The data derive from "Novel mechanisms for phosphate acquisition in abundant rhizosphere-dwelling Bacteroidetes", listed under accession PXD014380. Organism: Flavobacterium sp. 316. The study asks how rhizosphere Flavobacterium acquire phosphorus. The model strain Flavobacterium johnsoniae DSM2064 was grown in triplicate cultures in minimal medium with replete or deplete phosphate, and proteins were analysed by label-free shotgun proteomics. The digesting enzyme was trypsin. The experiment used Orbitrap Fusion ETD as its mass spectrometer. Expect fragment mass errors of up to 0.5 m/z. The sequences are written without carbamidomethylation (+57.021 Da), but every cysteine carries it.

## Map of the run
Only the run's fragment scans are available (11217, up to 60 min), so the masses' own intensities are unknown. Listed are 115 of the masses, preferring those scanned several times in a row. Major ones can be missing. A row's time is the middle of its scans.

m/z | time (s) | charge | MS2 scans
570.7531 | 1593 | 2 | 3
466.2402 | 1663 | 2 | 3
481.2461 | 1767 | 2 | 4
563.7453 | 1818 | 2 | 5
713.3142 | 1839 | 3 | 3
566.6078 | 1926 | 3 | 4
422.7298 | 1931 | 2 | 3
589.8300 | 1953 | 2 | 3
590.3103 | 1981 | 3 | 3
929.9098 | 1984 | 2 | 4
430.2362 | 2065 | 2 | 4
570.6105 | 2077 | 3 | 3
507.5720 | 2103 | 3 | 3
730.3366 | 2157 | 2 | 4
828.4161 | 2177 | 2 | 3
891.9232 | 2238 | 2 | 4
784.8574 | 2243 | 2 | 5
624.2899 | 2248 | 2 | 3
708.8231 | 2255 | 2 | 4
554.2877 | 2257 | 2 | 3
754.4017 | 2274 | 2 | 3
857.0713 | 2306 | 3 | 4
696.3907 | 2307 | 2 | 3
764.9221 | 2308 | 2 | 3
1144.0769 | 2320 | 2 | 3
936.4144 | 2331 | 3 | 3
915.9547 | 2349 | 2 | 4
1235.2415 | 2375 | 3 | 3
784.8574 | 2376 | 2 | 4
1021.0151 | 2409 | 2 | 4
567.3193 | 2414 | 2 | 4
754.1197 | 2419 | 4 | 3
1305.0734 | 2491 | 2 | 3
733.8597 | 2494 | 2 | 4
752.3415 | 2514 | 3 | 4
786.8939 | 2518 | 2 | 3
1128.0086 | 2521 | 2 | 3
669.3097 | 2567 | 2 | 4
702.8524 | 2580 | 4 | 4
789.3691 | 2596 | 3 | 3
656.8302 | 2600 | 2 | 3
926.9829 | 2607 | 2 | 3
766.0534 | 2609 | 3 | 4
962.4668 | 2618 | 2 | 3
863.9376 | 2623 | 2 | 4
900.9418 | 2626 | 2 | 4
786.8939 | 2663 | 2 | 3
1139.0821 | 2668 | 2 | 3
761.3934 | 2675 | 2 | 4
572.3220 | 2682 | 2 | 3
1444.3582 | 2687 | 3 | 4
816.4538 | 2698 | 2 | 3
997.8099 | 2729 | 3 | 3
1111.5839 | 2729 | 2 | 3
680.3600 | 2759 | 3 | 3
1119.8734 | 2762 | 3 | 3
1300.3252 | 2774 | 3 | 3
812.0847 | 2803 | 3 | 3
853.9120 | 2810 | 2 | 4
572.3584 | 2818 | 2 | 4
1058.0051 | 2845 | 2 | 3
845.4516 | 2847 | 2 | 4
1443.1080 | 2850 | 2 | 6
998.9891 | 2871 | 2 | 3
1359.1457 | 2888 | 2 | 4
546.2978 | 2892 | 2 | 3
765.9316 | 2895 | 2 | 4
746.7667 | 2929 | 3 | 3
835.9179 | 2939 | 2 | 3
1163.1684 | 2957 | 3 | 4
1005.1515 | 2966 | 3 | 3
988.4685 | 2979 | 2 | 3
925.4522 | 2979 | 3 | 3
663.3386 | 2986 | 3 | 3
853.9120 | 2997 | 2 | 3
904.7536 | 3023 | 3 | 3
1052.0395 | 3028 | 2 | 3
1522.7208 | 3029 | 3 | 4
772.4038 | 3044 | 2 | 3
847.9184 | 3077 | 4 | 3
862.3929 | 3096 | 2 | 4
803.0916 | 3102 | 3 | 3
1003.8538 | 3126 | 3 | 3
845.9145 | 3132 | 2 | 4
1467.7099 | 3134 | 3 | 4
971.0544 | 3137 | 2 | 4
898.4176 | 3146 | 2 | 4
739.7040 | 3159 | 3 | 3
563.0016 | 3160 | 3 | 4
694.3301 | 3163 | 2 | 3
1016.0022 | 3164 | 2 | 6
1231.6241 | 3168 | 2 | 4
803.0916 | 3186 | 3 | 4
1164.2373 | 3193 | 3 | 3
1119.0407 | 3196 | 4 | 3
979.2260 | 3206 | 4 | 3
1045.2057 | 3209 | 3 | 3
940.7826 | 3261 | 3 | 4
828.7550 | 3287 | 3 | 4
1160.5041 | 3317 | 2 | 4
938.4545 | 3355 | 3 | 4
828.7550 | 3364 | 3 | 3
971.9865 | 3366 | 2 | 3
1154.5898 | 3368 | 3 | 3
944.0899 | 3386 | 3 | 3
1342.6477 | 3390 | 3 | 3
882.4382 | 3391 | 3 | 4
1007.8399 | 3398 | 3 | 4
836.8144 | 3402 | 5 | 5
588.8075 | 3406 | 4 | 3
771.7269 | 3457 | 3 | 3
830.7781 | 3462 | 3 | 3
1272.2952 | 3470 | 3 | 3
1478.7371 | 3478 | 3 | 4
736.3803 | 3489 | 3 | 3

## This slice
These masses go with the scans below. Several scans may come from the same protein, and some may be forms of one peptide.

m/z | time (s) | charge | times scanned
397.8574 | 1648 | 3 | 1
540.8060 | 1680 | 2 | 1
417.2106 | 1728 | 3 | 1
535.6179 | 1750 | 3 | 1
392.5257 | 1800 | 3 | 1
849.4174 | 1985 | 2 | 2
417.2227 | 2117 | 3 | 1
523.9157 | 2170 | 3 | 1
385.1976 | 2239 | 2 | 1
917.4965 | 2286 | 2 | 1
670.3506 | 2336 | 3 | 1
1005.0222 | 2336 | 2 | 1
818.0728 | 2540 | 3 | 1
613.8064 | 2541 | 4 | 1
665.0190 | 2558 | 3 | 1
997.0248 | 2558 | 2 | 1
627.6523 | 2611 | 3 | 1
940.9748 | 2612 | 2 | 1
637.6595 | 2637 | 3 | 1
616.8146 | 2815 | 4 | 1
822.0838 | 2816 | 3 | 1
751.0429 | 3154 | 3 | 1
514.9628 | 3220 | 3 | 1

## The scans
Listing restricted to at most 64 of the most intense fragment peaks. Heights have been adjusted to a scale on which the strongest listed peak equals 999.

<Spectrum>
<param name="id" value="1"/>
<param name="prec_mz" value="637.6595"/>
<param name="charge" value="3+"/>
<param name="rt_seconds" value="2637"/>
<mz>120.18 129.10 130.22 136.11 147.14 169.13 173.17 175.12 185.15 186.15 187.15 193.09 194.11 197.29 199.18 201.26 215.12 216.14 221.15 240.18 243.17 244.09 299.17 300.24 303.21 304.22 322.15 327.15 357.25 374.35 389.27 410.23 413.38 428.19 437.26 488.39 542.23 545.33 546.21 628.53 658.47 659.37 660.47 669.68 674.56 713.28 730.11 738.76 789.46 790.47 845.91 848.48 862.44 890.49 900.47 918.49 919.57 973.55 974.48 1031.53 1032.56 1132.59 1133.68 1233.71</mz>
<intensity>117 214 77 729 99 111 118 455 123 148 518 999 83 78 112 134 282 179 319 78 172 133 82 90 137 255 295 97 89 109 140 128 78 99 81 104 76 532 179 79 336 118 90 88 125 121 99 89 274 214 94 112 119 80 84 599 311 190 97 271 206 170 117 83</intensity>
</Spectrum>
Ions assigned:
136.11 → immonium Y
175.12 → y(1)
193.09 → a(2)
221.15 → b(2)
303.21 → y(2)
304.22 → b(3)-H2O
322.15 → b(3)
357.25 → y(3)-NH3
374.35 → y(3)
488.39 → y(4) or b(9)-H2O^2+
545.33 → y(5)
546.21 → y(5) iso1
658.47 → y(6)
659.37 → y(6) iso1
674.56 → y(12)^2+
738.76 → y(13)^2+
789.46 → y(7)
845.91 → y(15)^2+
862.44 → b(8)-H2O
900.47 → y(8)-H2O
918.49 → y(8)
919.57 → y(8) iso1
1031.53 → y(9)
1032.56 → y(9) iso1
1132.59 → y(10)
1133.68 → y(10) iso1
1233.71 → y(11)
Likeliest peptide: GYTLENTTIEMLGNAKR
Reliability: almost certain
Protein: Chaperonin GroEL (groEL, A0A444W1C7, Flavobacterium anhuiense)

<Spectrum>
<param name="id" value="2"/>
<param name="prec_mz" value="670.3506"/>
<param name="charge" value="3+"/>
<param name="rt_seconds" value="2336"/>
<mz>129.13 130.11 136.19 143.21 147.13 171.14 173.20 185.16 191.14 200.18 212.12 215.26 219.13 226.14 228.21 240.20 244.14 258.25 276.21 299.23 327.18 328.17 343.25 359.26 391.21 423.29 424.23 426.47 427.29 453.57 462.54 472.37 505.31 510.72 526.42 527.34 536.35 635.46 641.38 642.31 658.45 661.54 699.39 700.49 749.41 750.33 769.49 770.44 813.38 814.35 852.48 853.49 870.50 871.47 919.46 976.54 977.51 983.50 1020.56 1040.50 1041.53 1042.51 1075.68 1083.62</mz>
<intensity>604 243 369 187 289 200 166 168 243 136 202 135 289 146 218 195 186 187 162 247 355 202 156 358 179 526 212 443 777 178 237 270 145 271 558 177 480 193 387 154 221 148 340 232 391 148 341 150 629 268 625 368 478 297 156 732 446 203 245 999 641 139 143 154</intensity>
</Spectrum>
Ions assigned: no assignments
Likeliest peptide: unknown

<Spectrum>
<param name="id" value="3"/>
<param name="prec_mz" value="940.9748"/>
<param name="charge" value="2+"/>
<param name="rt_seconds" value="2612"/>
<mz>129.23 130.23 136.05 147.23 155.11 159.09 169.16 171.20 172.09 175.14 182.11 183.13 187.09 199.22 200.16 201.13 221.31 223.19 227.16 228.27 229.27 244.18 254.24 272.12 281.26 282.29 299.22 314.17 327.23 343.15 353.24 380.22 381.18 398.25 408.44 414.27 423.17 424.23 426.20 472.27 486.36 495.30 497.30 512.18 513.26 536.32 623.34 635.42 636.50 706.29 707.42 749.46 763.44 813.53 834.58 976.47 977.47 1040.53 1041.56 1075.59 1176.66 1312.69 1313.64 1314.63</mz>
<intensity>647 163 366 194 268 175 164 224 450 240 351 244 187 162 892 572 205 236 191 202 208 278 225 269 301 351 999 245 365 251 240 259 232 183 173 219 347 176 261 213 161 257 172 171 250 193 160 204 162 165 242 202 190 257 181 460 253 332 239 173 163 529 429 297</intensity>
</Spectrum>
Ions assigned: no assignments
Likeliest peptide: no confident match

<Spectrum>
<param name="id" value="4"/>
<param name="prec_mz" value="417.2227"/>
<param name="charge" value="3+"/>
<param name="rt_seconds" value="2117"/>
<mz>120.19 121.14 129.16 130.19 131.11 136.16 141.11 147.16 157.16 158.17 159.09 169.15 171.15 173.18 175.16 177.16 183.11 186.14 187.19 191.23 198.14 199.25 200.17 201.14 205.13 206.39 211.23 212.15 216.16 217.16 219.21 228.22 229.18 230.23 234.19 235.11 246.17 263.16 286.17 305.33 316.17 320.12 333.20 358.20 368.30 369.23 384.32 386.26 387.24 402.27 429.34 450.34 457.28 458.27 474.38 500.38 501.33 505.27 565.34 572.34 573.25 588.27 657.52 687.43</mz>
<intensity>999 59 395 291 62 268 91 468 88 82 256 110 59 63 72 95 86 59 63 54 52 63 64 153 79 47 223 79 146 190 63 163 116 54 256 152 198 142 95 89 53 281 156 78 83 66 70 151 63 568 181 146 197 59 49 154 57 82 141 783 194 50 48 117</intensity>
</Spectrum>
Ions assigned:
120.19 → immonium F
129.16 → y(1)-H2O
147.16 → y(1)
200.17 → a(2)
228.22 → b(2)
246.17 → y(2)
386.26 → b(4)
429.34 → b(9)^2+ or a(5)
450.34 → y(4)
457.28 → b(5)
458.27 → b(5) iso1
565.34 → y(5)
572.34 → b(6)
573.25 → b(6) iso1
Likeliest peptide: ARASADLDGFVK
Reliability: almost certain
Protein: Dihydrolipoyl dehydrogenase (SAMN02927916_1780, A0ABY0LPA3, Flavobacterium anhuiense)

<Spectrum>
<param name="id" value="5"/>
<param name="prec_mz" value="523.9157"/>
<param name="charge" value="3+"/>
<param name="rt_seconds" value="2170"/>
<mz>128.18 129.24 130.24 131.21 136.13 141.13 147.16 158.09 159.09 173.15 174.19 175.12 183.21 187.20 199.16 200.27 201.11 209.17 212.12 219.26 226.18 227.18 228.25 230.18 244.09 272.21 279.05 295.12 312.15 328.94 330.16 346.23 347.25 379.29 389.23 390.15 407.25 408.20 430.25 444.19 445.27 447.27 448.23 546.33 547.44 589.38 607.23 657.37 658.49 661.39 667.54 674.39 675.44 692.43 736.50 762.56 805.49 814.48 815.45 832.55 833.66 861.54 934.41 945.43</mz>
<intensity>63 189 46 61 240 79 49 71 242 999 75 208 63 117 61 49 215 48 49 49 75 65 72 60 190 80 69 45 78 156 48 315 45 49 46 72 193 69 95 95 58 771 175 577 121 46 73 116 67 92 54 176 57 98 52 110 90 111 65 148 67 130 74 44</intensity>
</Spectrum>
Ions assigned:
136.13 → immonium Y
158.09 → y(1)-NH3
173.15 → a(2)
175.12 → y(1)
183.21 → b(2)-H2O
201.11 → b(2)
272.21 → y(2)-NH3
312.15 → b(3)-NH3
346.23 → y(3)
389.23 → b(7)-H2O^2+
430.25 → y(4)-NH3
444.19 → b(4)
447.27 → y(4)
448.23 → y(4) iso1
546.33 → y(5)
547.44 → y(5) iso1
589.38 → b(5)-H2O
607.23 → b(5)
657.37 → y(6)-NH3
674.39 → y(6)
675.44 → y(6) iso1
814.48 → y(8)-H2O
832.55 → y(8)
833.66 → y(8) iso1
Likeliest peptide: TVQDYMGTQVTGNR
Reliability: almost certain
Protein: GldK (pkn1_2, A0A1G5KD68, Flavobacterium anhuiense)

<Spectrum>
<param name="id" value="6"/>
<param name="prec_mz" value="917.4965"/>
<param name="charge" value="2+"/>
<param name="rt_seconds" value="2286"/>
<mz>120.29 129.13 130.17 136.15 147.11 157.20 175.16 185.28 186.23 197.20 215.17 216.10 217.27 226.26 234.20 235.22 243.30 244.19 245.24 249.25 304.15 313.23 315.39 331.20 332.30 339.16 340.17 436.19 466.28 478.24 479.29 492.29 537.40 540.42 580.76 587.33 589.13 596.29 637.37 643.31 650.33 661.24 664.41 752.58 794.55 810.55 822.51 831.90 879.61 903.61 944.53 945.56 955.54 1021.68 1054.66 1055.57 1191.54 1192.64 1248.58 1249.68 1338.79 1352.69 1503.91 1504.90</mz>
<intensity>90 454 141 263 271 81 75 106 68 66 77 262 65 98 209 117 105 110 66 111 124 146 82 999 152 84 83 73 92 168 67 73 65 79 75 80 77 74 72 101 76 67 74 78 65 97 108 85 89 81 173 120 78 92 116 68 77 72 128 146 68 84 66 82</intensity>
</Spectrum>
Ions assigned:
129.13 → y(1)-H2O
147.11 → y(1)
216.10 → b(2)
234.20 → y(2)
313.23 → y(3)-H2O
315.39 → b(3)
331.20 → y(3)
478.24 → y(4)
479.29 → y(4) iso1
587.33 → y(11)-H2O^2+
643.31 → b(7)
879.61 → b(9)
955.54 → y(9)
1021.68 → b(11)
1054.66 → y(10)
1055.57 → y(10) iso1
1248.58 → y(12)
1338.79 → b(14)-H2O
1503.91 → b(15)
Likeliest peptide: SKVGTIGHVAATSFFPSK
Reliability: almost certain
Protein: DegT/DnrJ/EryC1/StrS aminotransferase (NU08_1484, A0A444W1N8, Flavobacterium anhuiense)

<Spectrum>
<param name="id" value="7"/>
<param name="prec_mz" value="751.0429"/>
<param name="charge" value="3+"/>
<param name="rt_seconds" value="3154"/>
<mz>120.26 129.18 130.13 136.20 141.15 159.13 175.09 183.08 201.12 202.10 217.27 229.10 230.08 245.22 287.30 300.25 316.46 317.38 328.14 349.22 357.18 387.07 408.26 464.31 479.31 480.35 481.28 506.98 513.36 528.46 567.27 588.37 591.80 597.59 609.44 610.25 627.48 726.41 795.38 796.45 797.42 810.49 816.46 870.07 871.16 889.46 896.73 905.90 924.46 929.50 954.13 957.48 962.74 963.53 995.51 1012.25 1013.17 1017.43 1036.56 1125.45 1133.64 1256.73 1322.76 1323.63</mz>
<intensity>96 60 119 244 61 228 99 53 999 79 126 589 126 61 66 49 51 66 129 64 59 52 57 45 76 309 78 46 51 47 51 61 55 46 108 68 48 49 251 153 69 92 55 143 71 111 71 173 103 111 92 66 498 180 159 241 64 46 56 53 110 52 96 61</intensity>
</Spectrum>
Ions assigned:
120.26 → immonium F
136.20 → immonium Y
159.13 → immonium W
175.09 → y(1)
201.12 → a(2)
229.10 → b(2)
328.14 → b(3)
480.35 → y(4)
481.28 → y(4) iso1
513.36 → b(5)
609.44 → y(5)
795.38 → y(6)
816.46 → b(7)
870.07 → y(14)^2+
905.90 → y(15)^2+
924.46 → y(7)
929.50 → b(8)
962.74 → y(16)^2+
995.51 → y(8)
1012.25 → y(17)^2+
1256.73 → b(11)
1322.76 → y(11)
1323.63 → y(11) iso1
Likeliest peptide: DLVNAFRLPTEAEWEYAAR
Reliability: almost certain
Protein: GldK (pkn1_2, A0A1G5KD68, Flavobacterium anhuiense)

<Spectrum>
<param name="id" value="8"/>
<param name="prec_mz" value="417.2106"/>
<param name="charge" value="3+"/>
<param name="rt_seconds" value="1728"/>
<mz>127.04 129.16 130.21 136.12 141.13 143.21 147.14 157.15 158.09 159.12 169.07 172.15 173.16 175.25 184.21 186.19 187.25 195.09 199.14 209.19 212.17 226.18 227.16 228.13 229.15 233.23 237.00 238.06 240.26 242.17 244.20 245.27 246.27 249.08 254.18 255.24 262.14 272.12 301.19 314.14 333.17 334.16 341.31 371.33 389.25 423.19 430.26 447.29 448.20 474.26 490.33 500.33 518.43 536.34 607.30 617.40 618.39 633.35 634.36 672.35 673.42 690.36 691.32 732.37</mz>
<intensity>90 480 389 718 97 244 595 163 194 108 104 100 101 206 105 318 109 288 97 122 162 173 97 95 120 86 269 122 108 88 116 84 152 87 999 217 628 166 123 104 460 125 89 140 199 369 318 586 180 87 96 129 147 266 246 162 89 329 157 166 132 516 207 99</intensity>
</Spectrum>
Ions assigned:
129.16 → a(1) or y(1)-H2O
136.12 → immonium Y
147.14 → y(1)
209.19 → b(3)^2+
226.18 → a(2)
244.20 → y(2)-H2O
254.18 → b(2)
262.14 → y(2)
333.17 → y(3)
389.25 → a(3)
430.26 → y(4)-NH3
447.29 → y(4)
448.20 → y(4) iso1
500.33 → b(4)-H2O
617.40 → y(6)
633.35 → b(5)
634.36 → b(5) iso1
672.35 → b(6)-H2O
690.36 → b(6)
691.32 → b(6) iso1
732.37 → y(7)
Likeliest peptide: RPYTDGLNADK
Reliability: almost certain
Protein: Dihydrolipoyl dehydrogenase (SAMN02927916_1780, A0ABY0LPA3, Flavobacterium anhuiense)

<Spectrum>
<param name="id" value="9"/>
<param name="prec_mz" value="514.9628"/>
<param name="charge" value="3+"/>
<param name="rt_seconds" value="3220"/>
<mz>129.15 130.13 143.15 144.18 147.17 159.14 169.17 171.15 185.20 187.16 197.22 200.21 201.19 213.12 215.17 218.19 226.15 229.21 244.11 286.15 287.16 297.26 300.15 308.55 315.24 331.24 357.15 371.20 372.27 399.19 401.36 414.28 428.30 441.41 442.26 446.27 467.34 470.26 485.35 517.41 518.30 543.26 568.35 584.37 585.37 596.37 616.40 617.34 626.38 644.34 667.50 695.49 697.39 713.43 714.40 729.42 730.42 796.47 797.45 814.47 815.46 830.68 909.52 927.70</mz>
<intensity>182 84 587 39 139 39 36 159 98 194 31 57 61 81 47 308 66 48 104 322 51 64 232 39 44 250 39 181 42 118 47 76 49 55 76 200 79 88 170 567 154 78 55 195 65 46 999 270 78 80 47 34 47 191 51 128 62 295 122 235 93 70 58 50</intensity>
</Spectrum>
Ions assigned:
129.15 → y(1)-H2O
143.15 → a(2)
147.17 → y(1)
171.15 → b(2)
200.21 → y(2)-H2O
201.19 → y(2)-NH3
218.19 → y(2)
286.15 → b(3)
331.24 → y(3)
414.28 → b(4)
428.30 → y(4)-H2O
446.27 → y(4)
467.34 → b(5)-H2O
485.35 → b(5)
517.41 → y(5)
518.30 → y(5) iso1
584.37 → b(6)
585.37 → b(6) iso1
616.40 → y(6)
617.34 → y(6) iso1
713.43 → b(7)
714.40 → b(7) iso1
729.42 → y(7)
730.42 → y(7) iso1
796.47 → b(8)-H2O
797.45 → b(8)-H2O iso1
814.47 → b(8)
815.46 → b(8) iso1
830.68 → y(8)
909.52 → b(9)-H2O
927.70 → b(9)
Likeliest peptide: GIDKAVETIVADLAK
Reliability: almost certain
Protein: Chaperonin GroEL (groEL, A0A444W1C7, Flavobacterium anhuiense)

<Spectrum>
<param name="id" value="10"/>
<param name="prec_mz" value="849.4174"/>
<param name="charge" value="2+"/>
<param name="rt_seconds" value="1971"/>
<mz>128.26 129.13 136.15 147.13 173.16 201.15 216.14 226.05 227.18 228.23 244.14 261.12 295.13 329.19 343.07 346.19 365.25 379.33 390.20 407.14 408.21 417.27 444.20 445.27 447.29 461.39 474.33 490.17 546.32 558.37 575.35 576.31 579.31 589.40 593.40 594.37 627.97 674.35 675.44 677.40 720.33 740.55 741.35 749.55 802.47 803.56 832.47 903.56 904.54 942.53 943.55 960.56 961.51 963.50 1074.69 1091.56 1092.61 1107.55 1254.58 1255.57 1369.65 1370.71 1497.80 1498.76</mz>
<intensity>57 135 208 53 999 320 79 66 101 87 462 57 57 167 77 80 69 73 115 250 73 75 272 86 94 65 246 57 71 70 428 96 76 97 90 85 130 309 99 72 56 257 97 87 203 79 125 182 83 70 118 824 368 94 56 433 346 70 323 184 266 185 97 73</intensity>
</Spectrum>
Against scan 5, this peptide measures about 128.09 Da heavier. The peaks in common include scan 5's b(2) and b(4). Moved by the same mass: that scan's y(3) to 474.33 (y(4) here), y(4) to 575.35 (y(5) here), y(5) to 674.35 (y(6) here), y(6) to 802.47 (y(7) here), y(8) to 960.56 (y(9) here).
Ions assigned:
129.13 → y(1)-H2O
136.15 → immonium Y
147.13 → y(1)
173.16 → a(2)
201.15 → b(2)
329.19 → b(3)
417.27 → y(3)
444.20 → b(4)
445.27 → b(4) iso1
474.33 → y(4)
546.32 → y(10)^2+
558.37 → y(5)-NH3
575.35 → y(5)
576.31 → y(5) iso1
579.31 → a(5)
589.40 → b(5)-H2O
627.97 → y(11)^2+
674.35 → y(6)
675.44 → y(6) iso1
720.33 → b(6)-H2O
740.55 → y(13)-H2O^2+
749.55 → y(13)^2+
802.47 → y(7)
803.56 → y(7) iso1
903.56 → y(8)
904.54 → y(8) iso1
942.53 → y(9)-H2O
943.55 → y(9)-NH3
960.56 → y(9)
961.51 → y(9) iso1
1074.69 → y(10)-NH3
1091.56 → y(10)
1092.61 → y(10) iso1
1254.58 → y(11)
1255.57 → y(11) iso1
1369.65 → y(12)
1370.71 → y(12) iso1
1497.80 → y(13)
1498.76 → y(13) iso1
Likeliest peptide: TVQDYMGTQVTGNRK
Reliability: almost certain
Protein: GldK (pkn1_2, A0A1G5KD68, Flavobacterium anhuiense)

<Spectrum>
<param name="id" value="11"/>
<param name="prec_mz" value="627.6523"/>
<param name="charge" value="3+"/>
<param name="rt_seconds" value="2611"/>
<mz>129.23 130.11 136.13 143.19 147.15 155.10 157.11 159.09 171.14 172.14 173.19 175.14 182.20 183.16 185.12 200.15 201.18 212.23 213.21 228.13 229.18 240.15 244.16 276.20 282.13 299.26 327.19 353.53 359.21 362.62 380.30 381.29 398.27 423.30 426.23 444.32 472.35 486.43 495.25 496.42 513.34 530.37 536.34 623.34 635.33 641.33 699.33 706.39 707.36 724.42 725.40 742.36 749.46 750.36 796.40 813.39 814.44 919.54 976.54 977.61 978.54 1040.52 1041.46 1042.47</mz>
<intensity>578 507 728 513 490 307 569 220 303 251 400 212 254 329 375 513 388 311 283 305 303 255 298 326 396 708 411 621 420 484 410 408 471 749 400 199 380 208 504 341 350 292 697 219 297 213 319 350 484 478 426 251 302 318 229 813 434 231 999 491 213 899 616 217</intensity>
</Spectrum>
Ions assigned: no assignments
Likeliest peptide: unidentified

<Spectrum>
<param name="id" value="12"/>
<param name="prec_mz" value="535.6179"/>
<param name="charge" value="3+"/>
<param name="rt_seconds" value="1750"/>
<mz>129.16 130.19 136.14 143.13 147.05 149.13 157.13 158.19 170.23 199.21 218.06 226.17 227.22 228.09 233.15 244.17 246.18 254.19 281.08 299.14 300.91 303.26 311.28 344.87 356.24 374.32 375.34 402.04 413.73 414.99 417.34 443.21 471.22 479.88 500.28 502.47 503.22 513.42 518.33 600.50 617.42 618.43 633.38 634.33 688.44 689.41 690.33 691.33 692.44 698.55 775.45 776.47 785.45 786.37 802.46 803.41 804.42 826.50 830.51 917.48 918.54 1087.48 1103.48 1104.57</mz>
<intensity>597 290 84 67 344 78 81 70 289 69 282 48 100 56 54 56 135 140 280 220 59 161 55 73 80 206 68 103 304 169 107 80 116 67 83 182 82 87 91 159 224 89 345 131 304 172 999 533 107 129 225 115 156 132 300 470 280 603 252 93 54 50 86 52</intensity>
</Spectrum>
Relative to scan 8, this peptide measures about 355.22 Da heavier. The peaks in common include scan 8's b(2), b(5), b(6) and y(1). Moved by the same mass: scan 8's y(2) to 617.42 (y(6) here), y(3) to 688.44 (y(7) here), y(4) to 802.46 (y(8) here), y(7) to 1087.48 (y(11) here).
Ions assigned:
129.16 → a(1) or y(1)-H2O
136.14 → immonium Y
147.05 → y(1)
226.17 → a(2)
246.18 → y(2)
254.19 → b(2)
303.26 → y(3)
344.87 → y(7)^2+
356.24 → y(4)-H2O
374.32 → y(4)
375.34 → y(4) iso1
402.04 → y(8)^2+ or b(7)^2+
417.34 → b(3)
500.28 → b(4)-H2O
502.47 → y(5)
518.33 → b(4)
617.42 → y(6)
618.43 → y(6) iso1
633.38 → b(5)
634.33 → b(5) iso1
688.44 → y(7)
689.41 → y(7) iso1
690.33 → b(6)
691.33 → b(6) iso1
785.45 → b(7)-H2O or y(8)-NH3
802.46 → y(8)
803.41 → b(7)
804.42 → b(7) iso1
917.48 → b(8)
918.54 → b(8) iso1
1087.48 → y(11)
1103.48 → b(10)
1104.57 → b(10) iso1
Likeliest peptide: RPYTDGLNADKAGVK
Reliability: almost certain
Protein: Dihydrolipoyl dehydrogenase (SAMN02927916_1780, A0ABY0LPA3, Flavobacterium anhuiense)

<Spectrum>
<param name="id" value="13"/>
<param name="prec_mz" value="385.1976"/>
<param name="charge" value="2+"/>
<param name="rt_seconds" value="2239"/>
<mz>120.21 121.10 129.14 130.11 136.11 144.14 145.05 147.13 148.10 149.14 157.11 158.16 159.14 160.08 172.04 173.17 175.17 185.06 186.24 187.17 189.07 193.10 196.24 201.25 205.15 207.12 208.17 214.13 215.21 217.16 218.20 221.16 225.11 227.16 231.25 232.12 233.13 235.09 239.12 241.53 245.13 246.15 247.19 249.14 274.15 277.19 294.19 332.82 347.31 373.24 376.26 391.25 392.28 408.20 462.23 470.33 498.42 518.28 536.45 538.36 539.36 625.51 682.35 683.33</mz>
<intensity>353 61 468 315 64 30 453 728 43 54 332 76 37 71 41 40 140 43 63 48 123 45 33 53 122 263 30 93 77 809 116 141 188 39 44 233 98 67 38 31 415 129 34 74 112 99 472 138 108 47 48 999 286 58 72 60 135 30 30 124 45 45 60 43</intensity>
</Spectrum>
Ions assigned:
120.21 → immonium F
129.14 → y(1)-H2O
145.05 → b(2)
147.13 → y(1)
214.13 → b(3)-H2O
232.12 → b(3)
277.19 → y(2)-NH3
294.19 → y(2)
332.82 → y(6)-H2O^2+
373.24 → y(3)-H2O
391.25 → y(3)
392.28 → y(3) iso1
538.36 → y(4)
539.36 → y(4) iso1
682.35 → y(6)
Likeliest peptide: SGSFPFK
Reliability: almost certain
Protein: Dihydrolipoyl dehydrogenase (SAMN02927916_1780, A0ABY0LPA3, Flavobacterium anhuiense)

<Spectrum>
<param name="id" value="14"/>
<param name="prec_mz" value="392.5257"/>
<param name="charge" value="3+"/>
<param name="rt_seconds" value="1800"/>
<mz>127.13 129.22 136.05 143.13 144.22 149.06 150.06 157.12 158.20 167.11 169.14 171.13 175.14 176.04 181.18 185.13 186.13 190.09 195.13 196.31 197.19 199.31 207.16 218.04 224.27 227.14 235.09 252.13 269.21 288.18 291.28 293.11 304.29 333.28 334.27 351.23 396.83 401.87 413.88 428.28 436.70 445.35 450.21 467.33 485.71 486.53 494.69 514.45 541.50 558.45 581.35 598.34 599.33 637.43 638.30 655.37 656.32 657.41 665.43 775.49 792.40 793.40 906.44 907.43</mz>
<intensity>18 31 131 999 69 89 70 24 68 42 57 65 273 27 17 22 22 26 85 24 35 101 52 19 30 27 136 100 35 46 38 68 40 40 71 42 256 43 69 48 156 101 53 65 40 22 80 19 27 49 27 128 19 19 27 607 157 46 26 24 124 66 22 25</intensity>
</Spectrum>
Ions assigned:
136.05 → immonium Y
143.13 → a(2)
157.12 → y(1)-H2O
171.13 → b(2)
175.14 → y(1)
252.13 → b(3)-H2O or b(5)-H2O^2+
304.29 → y(2)
396.83 → y(6)^2+
436.70 → b(8)^2+
450.21 → y(3)-NH3
467.33 → y(3)
598.34 → y(4)
599.33 → y(4) iso1
655.37 → y(5)
656.32 → y(5) iso1
792.40 → y(6)
793.40 → y(6) iso1
906.44 → y(7)
Likeliest peptide: GIVNHGMYER
Reliability: almost certain
Protein: DegT/DnrJ/EryC1/StrS aminotransferase (NU08_1484, A0A444W1N8, Flavobacterium anhuiense)

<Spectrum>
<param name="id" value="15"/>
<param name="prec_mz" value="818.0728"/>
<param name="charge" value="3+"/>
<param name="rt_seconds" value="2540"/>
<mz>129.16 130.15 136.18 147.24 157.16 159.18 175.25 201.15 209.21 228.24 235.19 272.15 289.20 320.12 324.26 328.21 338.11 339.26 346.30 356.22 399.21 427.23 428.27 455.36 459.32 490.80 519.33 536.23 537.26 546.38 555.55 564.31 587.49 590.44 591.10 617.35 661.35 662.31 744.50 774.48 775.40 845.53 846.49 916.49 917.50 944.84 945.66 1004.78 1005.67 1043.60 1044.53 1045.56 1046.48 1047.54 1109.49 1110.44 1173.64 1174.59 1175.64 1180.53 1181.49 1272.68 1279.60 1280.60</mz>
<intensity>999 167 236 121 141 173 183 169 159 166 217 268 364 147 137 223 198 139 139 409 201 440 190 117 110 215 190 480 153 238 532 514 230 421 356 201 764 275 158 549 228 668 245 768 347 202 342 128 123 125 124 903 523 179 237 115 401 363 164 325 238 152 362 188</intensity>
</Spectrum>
Ions assigned:
157.16 → y(1)-H2O
175.25 → y(1)
201.15 → b(2)-H2O
272.15 → y(2)-NH3
289.20 → y(2)
328.21 → a(3)
338.11 → b(3)-H2O
356.22 → b(3)
399.21 → a(4)
427.23 → b(4)
455.36 → b(8)^2+
490.80 → b(9)^2+
519.33 → y(4)
555.55 → b(10)^2+
564.31 → b(5)
587.49 → y(11)^2+
590.44 → y(5)
591.10 → b(11)^2+
661.35 → y(6) or b(6)
774.48 → y(7)
775.40 → y(7) iso1
845.53 → y(8)
846.49 → y(8) iso1
916.49 → y(9)
917.50 → y(9) iso1
1004.78 → y(19)-H2O^2+
1045.56 → y(10)
1046.48 → y(10) iso1
1109.49 → b(10)
1110.44 → b(10) iso1
1173.64 → y(11)
1174.59 → y(11) iso1
1180.53 → b(11)
1181.49 → b(11) iso1
1272.68 → y(12)
1279.60 → b(12)
1280.60 → b(12) iso1
Likeliest peptide: MSHAHPTFAEAVKEAALAATENR
Reliability: almost certain
Protein: Dihydrolipoyl dehydrogenase (SAMN02927916_1780, A0ABY0LPA3, Flavobacterium anhuiense)

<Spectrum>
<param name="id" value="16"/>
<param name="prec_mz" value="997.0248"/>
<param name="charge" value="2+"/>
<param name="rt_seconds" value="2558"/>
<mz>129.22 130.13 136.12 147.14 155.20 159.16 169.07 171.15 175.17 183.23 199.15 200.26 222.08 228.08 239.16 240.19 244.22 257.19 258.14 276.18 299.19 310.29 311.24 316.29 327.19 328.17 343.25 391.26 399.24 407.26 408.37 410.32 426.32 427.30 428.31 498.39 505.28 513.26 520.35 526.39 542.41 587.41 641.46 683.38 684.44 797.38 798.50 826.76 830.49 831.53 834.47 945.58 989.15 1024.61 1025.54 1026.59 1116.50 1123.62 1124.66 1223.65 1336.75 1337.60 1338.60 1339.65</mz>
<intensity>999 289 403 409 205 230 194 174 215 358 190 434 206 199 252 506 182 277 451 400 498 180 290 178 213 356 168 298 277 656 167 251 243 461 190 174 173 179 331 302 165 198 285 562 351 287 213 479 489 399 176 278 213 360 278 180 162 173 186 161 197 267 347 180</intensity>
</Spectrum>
Ions assigned: no assignments
Likeliest peptide: unknown

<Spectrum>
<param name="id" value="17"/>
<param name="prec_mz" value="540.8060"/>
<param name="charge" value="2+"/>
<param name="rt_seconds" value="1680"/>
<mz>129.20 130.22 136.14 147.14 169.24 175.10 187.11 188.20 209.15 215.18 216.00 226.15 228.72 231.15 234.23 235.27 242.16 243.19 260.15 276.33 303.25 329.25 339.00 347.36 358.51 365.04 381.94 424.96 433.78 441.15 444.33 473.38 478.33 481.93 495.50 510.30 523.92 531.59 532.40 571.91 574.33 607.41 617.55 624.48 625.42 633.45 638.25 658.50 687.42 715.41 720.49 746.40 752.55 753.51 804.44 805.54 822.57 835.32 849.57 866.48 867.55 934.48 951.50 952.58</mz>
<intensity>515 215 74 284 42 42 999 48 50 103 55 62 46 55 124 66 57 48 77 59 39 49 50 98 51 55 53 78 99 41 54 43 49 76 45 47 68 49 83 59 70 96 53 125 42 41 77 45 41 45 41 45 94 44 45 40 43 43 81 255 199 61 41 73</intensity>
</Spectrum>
Ions assigned:
129.20 → y(1)-H2O
136.14 → immonium Y
147.14 → y(1)
187.11 → a(2)
215.18 → b(2)
260.15 → y(2)
329.25 → b(3)
433.78 → y(7)^2+
510.30 → y(4)
607.41 → y(5)-NH3
624.48 → y(5)
625.42 → y(5) iso1
658.50 → b(6)
752.55 → y(6)
753.51 → y(6) iso1
804.44 → b(7)-NH3
849.57 → y(7)-NH3
866.48 → y(7)
934.48 → b(8)
Likeliest peptide: TLNKNSYIK
Reliability: almost certain
Protein: GldK (pkn1_2, A0A1G5KD68, Flavobacterium anhuiense)

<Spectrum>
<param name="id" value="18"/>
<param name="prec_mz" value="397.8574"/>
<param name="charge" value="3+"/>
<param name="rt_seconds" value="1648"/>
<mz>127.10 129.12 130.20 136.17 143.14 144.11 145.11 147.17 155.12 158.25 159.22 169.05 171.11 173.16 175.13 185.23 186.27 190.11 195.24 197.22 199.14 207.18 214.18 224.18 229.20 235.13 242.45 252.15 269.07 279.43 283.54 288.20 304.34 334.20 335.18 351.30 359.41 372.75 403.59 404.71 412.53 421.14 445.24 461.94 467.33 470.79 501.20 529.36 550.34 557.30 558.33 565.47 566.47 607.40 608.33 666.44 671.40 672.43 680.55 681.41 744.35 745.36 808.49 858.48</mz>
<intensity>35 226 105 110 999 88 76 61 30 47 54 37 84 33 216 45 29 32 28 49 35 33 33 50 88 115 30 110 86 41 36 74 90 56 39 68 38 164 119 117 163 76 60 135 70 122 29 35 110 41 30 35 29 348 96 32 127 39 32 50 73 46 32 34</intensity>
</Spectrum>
Relative to scan 14, this peptide measures about 16.00 Da heavier. Shared peaks include scan 14's b(2), y(1), y(2) and y(3). Moved by the same mass: scan 14's y(5) to 671.40, y(6) to 808.49.
Ions assigned:
136.17 → immonium Y
143.14 → a(2)
171.11 → b(2)
175.13 → y(1)
252.15 → b(3)-H2O or b(5)-H2O^2+
304.34 → y(2)
461.94 → y(7)^2+
467.33 → y(3)
671.40 → y(5)
672.43 → y(5) iso1
808.49 → y(6)
Likeliest peptide: GIVNHGM[Oxidation]YER
Reliability: almost certain
Protein: DegT/DnrJ/EryC1/StrS aminotransferase (NU08_1484, A0A444W1N8, Flavobacterium anhuiense)

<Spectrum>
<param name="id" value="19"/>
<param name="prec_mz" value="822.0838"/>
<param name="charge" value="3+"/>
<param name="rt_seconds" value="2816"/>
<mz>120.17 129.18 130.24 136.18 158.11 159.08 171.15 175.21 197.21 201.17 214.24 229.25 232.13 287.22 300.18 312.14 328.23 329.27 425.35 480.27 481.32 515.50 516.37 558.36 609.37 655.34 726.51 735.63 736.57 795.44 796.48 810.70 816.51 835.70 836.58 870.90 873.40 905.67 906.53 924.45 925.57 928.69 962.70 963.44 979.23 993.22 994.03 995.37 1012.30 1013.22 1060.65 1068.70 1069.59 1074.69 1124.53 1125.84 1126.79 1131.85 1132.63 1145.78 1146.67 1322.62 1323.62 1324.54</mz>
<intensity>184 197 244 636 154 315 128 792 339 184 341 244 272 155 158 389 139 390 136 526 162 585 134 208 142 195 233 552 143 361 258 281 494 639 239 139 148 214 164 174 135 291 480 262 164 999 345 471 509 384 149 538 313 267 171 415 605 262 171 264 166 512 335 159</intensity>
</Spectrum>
Against scan 7, this peptide measures about 213.12 Da heavier. Shared peaks include that scan's y(5), y(6), y(7), y(8), y(11), y(15)^2+, y(16)^2+ and y(17)^2+.
Ions assigned:
120.17 → immonium F
136.18 → immonium Y
158.11 → y(1)-NH3
159.08 → immonium W
175.21 → y(1)
214.24 → b(2)
229.25 → y(2)-NH3
300.18 → y(3)-NH3
312.14 → b(3)-NH3
328.23 → b(6)^2+
329.27 → b(3)
425.35 → b(4)-NH3
480.27 → y(4)
481.32 → y(4) iso1
515.50 → b(9)^2+
609.37 → y(5)
655.34 → b(6)
726.51 → b(7) or b(13)-H2O^2+
735.63 → b(13)^2+
795.44 → y(6)
816.51 → precursor-H2O^3+
835.70 → b(15)^2+
873.40 → b(8)
905.67 → y(15)^2+
924.45 → y(7)
928.69 → b(16)^2+
962.70 → y(16)^2+
993.22 → b(17)^2+
995.37 → y(8)
1012.30 → y(17)^2+
1068.70 → y(18)^2+
1074.69 → b(18)^2+
1124.53 → y(9)
1145.78 → b(20)^2+
1322.62 → y(11)
1323.62 → y(11) iso1
Likeliest peptide: GRDLVNAFRLPTEAEWEYAAR
Reliability: almost certain
Protein: GldK (pkn1_2, A0A1G5KD68, Flavobacterium anhuiense)

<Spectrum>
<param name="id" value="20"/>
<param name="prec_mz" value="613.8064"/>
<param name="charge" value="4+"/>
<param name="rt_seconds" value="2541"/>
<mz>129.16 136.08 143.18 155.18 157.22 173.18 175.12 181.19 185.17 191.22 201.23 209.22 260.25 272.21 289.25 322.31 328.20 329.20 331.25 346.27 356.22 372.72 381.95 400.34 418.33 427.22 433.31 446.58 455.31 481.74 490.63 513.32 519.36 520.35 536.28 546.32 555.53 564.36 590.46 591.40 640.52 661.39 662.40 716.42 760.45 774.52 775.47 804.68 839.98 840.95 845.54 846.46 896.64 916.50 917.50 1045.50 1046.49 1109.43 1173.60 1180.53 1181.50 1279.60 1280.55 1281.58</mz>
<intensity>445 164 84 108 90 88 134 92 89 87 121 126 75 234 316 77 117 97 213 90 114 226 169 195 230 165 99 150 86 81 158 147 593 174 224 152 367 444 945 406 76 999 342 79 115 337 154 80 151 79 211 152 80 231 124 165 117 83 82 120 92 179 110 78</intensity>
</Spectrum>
Same neutral mass as scan 15, at another charge and at about the same time. Shared peaks include that scan's y(2), y(4), y(5), y(7), y(8), y(9), y(10) and y(11).
Ions assigned:
157.22 → y(1)-H2O
175.12 → y(1)
191.22 → a(2)
260.25 → y(4)^2+
272.21 → y(2)-NH3
289.25 → y(2)
328.20 → a(3)
331.25 → b(6)^2+ or y(6)^2+
356.22 → b(3)
381.95 → b(7)^2+
400.34 → y(3)-H2O
418.33 → y(3)
427.22 → b(4)
455.31 → b(8)^2+
513.32 → b(14)^3+
519.36 → y(4)
520.35 → y(4) iso1
536.28 → a(5)
546.32 → b(5)-H2O
555.53 → b(10)^2+
564.36 → b(5)
590.46 → y(5)
591.40 → y(5) iso1
640.52 → b(12)^2+
661.39 → y(6) or b(6)
774.52 → y(7)
775.47 → y(7) iso1
804.68 → b(15)^2+
839.98 → b(16)^2+
845.54 → y(8)
916.50 → y(9)
917.50 → y(9) iso1
1045.50 → y(10)
1046.49 → y(10) iso1
1109.43 → b(10) or y(21)-NH3^2+
1173.60 → y(11)
1180.53 → b(11)
1181.50 → b(11) iso1
1279.60 → b(12)
1280.55 → b(12) iso1
Likeliest peptide: MSHAHPTFAEAVKEAALAATENR
Reliability: almost certain
Protein: Dihydrolipoyl dehydrogenase (SAMN02927916_1780, A0ABY0LPA3, Flavobacterium anhuiense)

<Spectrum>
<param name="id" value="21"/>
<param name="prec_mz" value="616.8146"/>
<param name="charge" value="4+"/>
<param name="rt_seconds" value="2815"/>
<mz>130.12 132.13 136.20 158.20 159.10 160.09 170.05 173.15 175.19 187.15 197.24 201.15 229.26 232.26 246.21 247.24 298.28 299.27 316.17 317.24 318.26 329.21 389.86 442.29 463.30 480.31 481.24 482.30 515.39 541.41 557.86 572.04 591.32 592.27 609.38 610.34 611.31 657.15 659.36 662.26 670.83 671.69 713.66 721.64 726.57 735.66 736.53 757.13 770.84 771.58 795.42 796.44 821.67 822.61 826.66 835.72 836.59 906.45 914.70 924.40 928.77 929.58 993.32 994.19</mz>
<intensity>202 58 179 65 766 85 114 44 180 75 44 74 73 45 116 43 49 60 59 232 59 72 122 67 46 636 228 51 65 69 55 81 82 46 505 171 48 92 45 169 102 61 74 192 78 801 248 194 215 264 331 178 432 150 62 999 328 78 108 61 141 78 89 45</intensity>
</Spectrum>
The same neutral mass as scan 19, in a different charge state and at about the same time. Recurring here: that scan's b(15)^2+, b(16)^2+, b(17)^2+, y(1), y(4), y(5), y(6) and y(7).
Ions assigned:
136.20 → immonium Y
158.20 → y(1)-NH3
159.10 → immonium W
175.19 → y(1)
197.24 → b(2)-NH3
229.26 → y(2)-NH3
246.21 → y(2)
299.27 → y(3)-H2O
317.24 → y(3)
329.21 → b(3)
442.29 → b(4)
480.31 → y(4)
481.24 → y(4) iso1
515.39 → b(9)^2+
541.41 → b(5)
572.04 → b(10)^2+
591.32 → y(5)-H2O
609.38 → y(5)
610.34 → y(5) iso1
670.83 → b(12)^2+
735.66 → b(13)^2+
770.84 → b(14)^2+
795.42 → y(6)
835.72 → b(15)^2+
906.45 → y(7)-H2O
924.40 → y(7)
928.77 → b(16)^2+
993.32 → b(17)^2+
Likeliest peptide: GRDLVNAFRLPTEAEWEYAAR
Reliability: almost certain
Protein: GldK (pkn1_2, A0A1G5KD68, Flavobacterium anhuiense)

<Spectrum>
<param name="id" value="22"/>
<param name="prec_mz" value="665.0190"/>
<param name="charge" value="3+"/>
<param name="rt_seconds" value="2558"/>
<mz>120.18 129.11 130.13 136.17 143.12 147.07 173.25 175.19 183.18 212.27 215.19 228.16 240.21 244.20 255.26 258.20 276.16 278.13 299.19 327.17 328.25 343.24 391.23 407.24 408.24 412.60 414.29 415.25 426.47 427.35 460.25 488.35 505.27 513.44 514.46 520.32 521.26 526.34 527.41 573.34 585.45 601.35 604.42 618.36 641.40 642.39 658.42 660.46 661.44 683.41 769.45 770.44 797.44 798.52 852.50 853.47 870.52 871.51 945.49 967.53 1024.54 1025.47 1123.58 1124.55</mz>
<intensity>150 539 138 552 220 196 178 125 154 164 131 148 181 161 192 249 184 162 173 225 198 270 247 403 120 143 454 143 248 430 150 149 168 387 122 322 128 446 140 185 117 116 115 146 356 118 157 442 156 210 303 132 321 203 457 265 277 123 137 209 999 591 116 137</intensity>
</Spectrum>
Ions assigned: no assignments
Likeliest peptide: not identified

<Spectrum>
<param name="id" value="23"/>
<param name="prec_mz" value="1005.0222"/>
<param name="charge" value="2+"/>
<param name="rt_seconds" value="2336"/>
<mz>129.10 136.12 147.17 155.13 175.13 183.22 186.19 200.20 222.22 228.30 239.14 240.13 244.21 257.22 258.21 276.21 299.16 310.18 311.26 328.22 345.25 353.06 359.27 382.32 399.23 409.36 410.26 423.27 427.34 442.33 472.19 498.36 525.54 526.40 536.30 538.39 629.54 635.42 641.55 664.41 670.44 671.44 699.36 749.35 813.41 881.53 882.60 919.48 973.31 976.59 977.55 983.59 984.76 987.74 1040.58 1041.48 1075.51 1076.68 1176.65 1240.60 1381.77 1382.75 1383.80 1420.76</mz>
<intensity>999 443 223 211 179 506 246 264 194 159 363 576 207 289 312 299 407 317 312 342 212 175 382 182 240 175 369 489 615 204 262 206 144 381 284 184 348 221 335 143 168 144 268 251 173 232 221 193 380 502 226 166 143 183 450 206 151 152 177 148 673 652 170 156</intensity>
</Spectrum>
Ions assigned: no assignments
Likeliest peptide: none found

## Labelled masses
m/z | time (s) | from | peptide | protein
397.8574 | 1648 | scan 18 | GIVNHGM[Oxidation]YER | DegT/DnrJ/EryC1/StrS aminotransferase (A0A444W1N8)
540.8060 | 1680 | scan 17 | TLNKNSYIK | GldK (A0A1G5KD68)
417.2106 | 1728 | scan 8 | RPYTDGLNADK | Dihydrolipoyl dehydrogenase (A0ABY0LPA3)
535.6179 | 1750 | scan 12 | RPYTDGLNADKAGVK | Dihydrolipoyl dehydrogenase (A0ABY0LPA3)
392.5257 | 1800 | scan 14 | GIVNHGMYER | DegT/DnrJ/EryC1/StrS aminotransferase (A0A444W1N8)
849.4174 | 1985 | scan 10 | TVQDYMGTQVTGNRK | GldK (A0A1G5KD68)
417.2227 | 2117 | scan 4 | ARASADLDGFVK | Dihydrolipoyl dehydrogenase (A0ABY0LPA3)
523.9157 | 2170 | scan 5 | TVQDYMGTQVTGNR | GldK (A0A1G5KD68)
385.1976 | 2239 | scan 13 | SGSFPFK | Dihydrolipoyl dehydrogenase (A0ABY0LPA3)
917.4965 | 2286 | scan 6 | SKVGTIGHVAATSFFPSK | DegT/DnrJ/EryC1/StrS aminotransferase (A0A444W1N8)
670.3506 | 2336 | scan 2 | unknown | -
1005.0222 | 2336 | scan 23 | unknown | -
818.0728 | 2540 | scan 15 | MSHAHPTFAEAVKEAALAATENR | Dihydrolipoyl dehydrogenase (A0ABY0LPA3)
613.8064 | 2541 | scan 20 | MSHAHPTFAEAVKEAALAATENR | Dihydrolipoyl dehydrogenase (A0ABY0LPA3)
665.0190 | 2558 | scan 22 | unknown | -
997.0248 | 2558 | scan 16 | unknown | -
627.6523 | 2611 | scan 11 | unknown | -
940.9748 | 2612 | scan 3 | unknown | -
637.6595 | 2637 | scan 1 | GYTLENTTIEMLGNAKR | groEL
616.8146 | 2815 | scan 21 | GRDLVNAFRLPTEAEWEYAAR | GldK (A0A1G5KD68)
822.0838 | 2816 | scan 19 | GRDLVNAFRLPTEAEWEYAAR | GldK (A0A1G5KD68)
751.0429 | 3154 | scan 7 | DLVNAFRLPTEAEWEYAAR | GldK (A0A1G5KD68)
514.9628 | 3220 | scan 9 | GIDKAVETIVADLAK | groEL

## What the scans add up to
- Scans 1 and 9: 2 peptides of Chaperonin GroEL (groEL, A0A444W1C7, Flavobacterium anhuiense). These scans cover residues 118-132 and 306-322 of its 543 residues.
- Scans 4, 8, 12, 13, 15 and 20: 5 peptides of Dihydrolipoyl dehydrogenase (SAMN02927916_1780, A0ABY0LPA3, Flavobacterium anhuiense). These scans cover residues 274-288, 376-382, 387-398 and 441-463 of its 467 residues.
- Scans 5, 7, 10, 17, 19 and 21: 5 peptides of GldK (pkn1_2, A0A1G5KD68, Flavobacterium anhuiense). These scans cover residues 289-297, 302-322 and 449-463 of its 464 residues.
- Scans 6, 14 and 18: 2 peptides of DegT/DnrJ/EryC1/StrS aminotransferase (NU08_1484, A0A444W1N8, Flavobacterium anhuiense). These scans cover residues 175-192 and 216-225 of its 377 residues.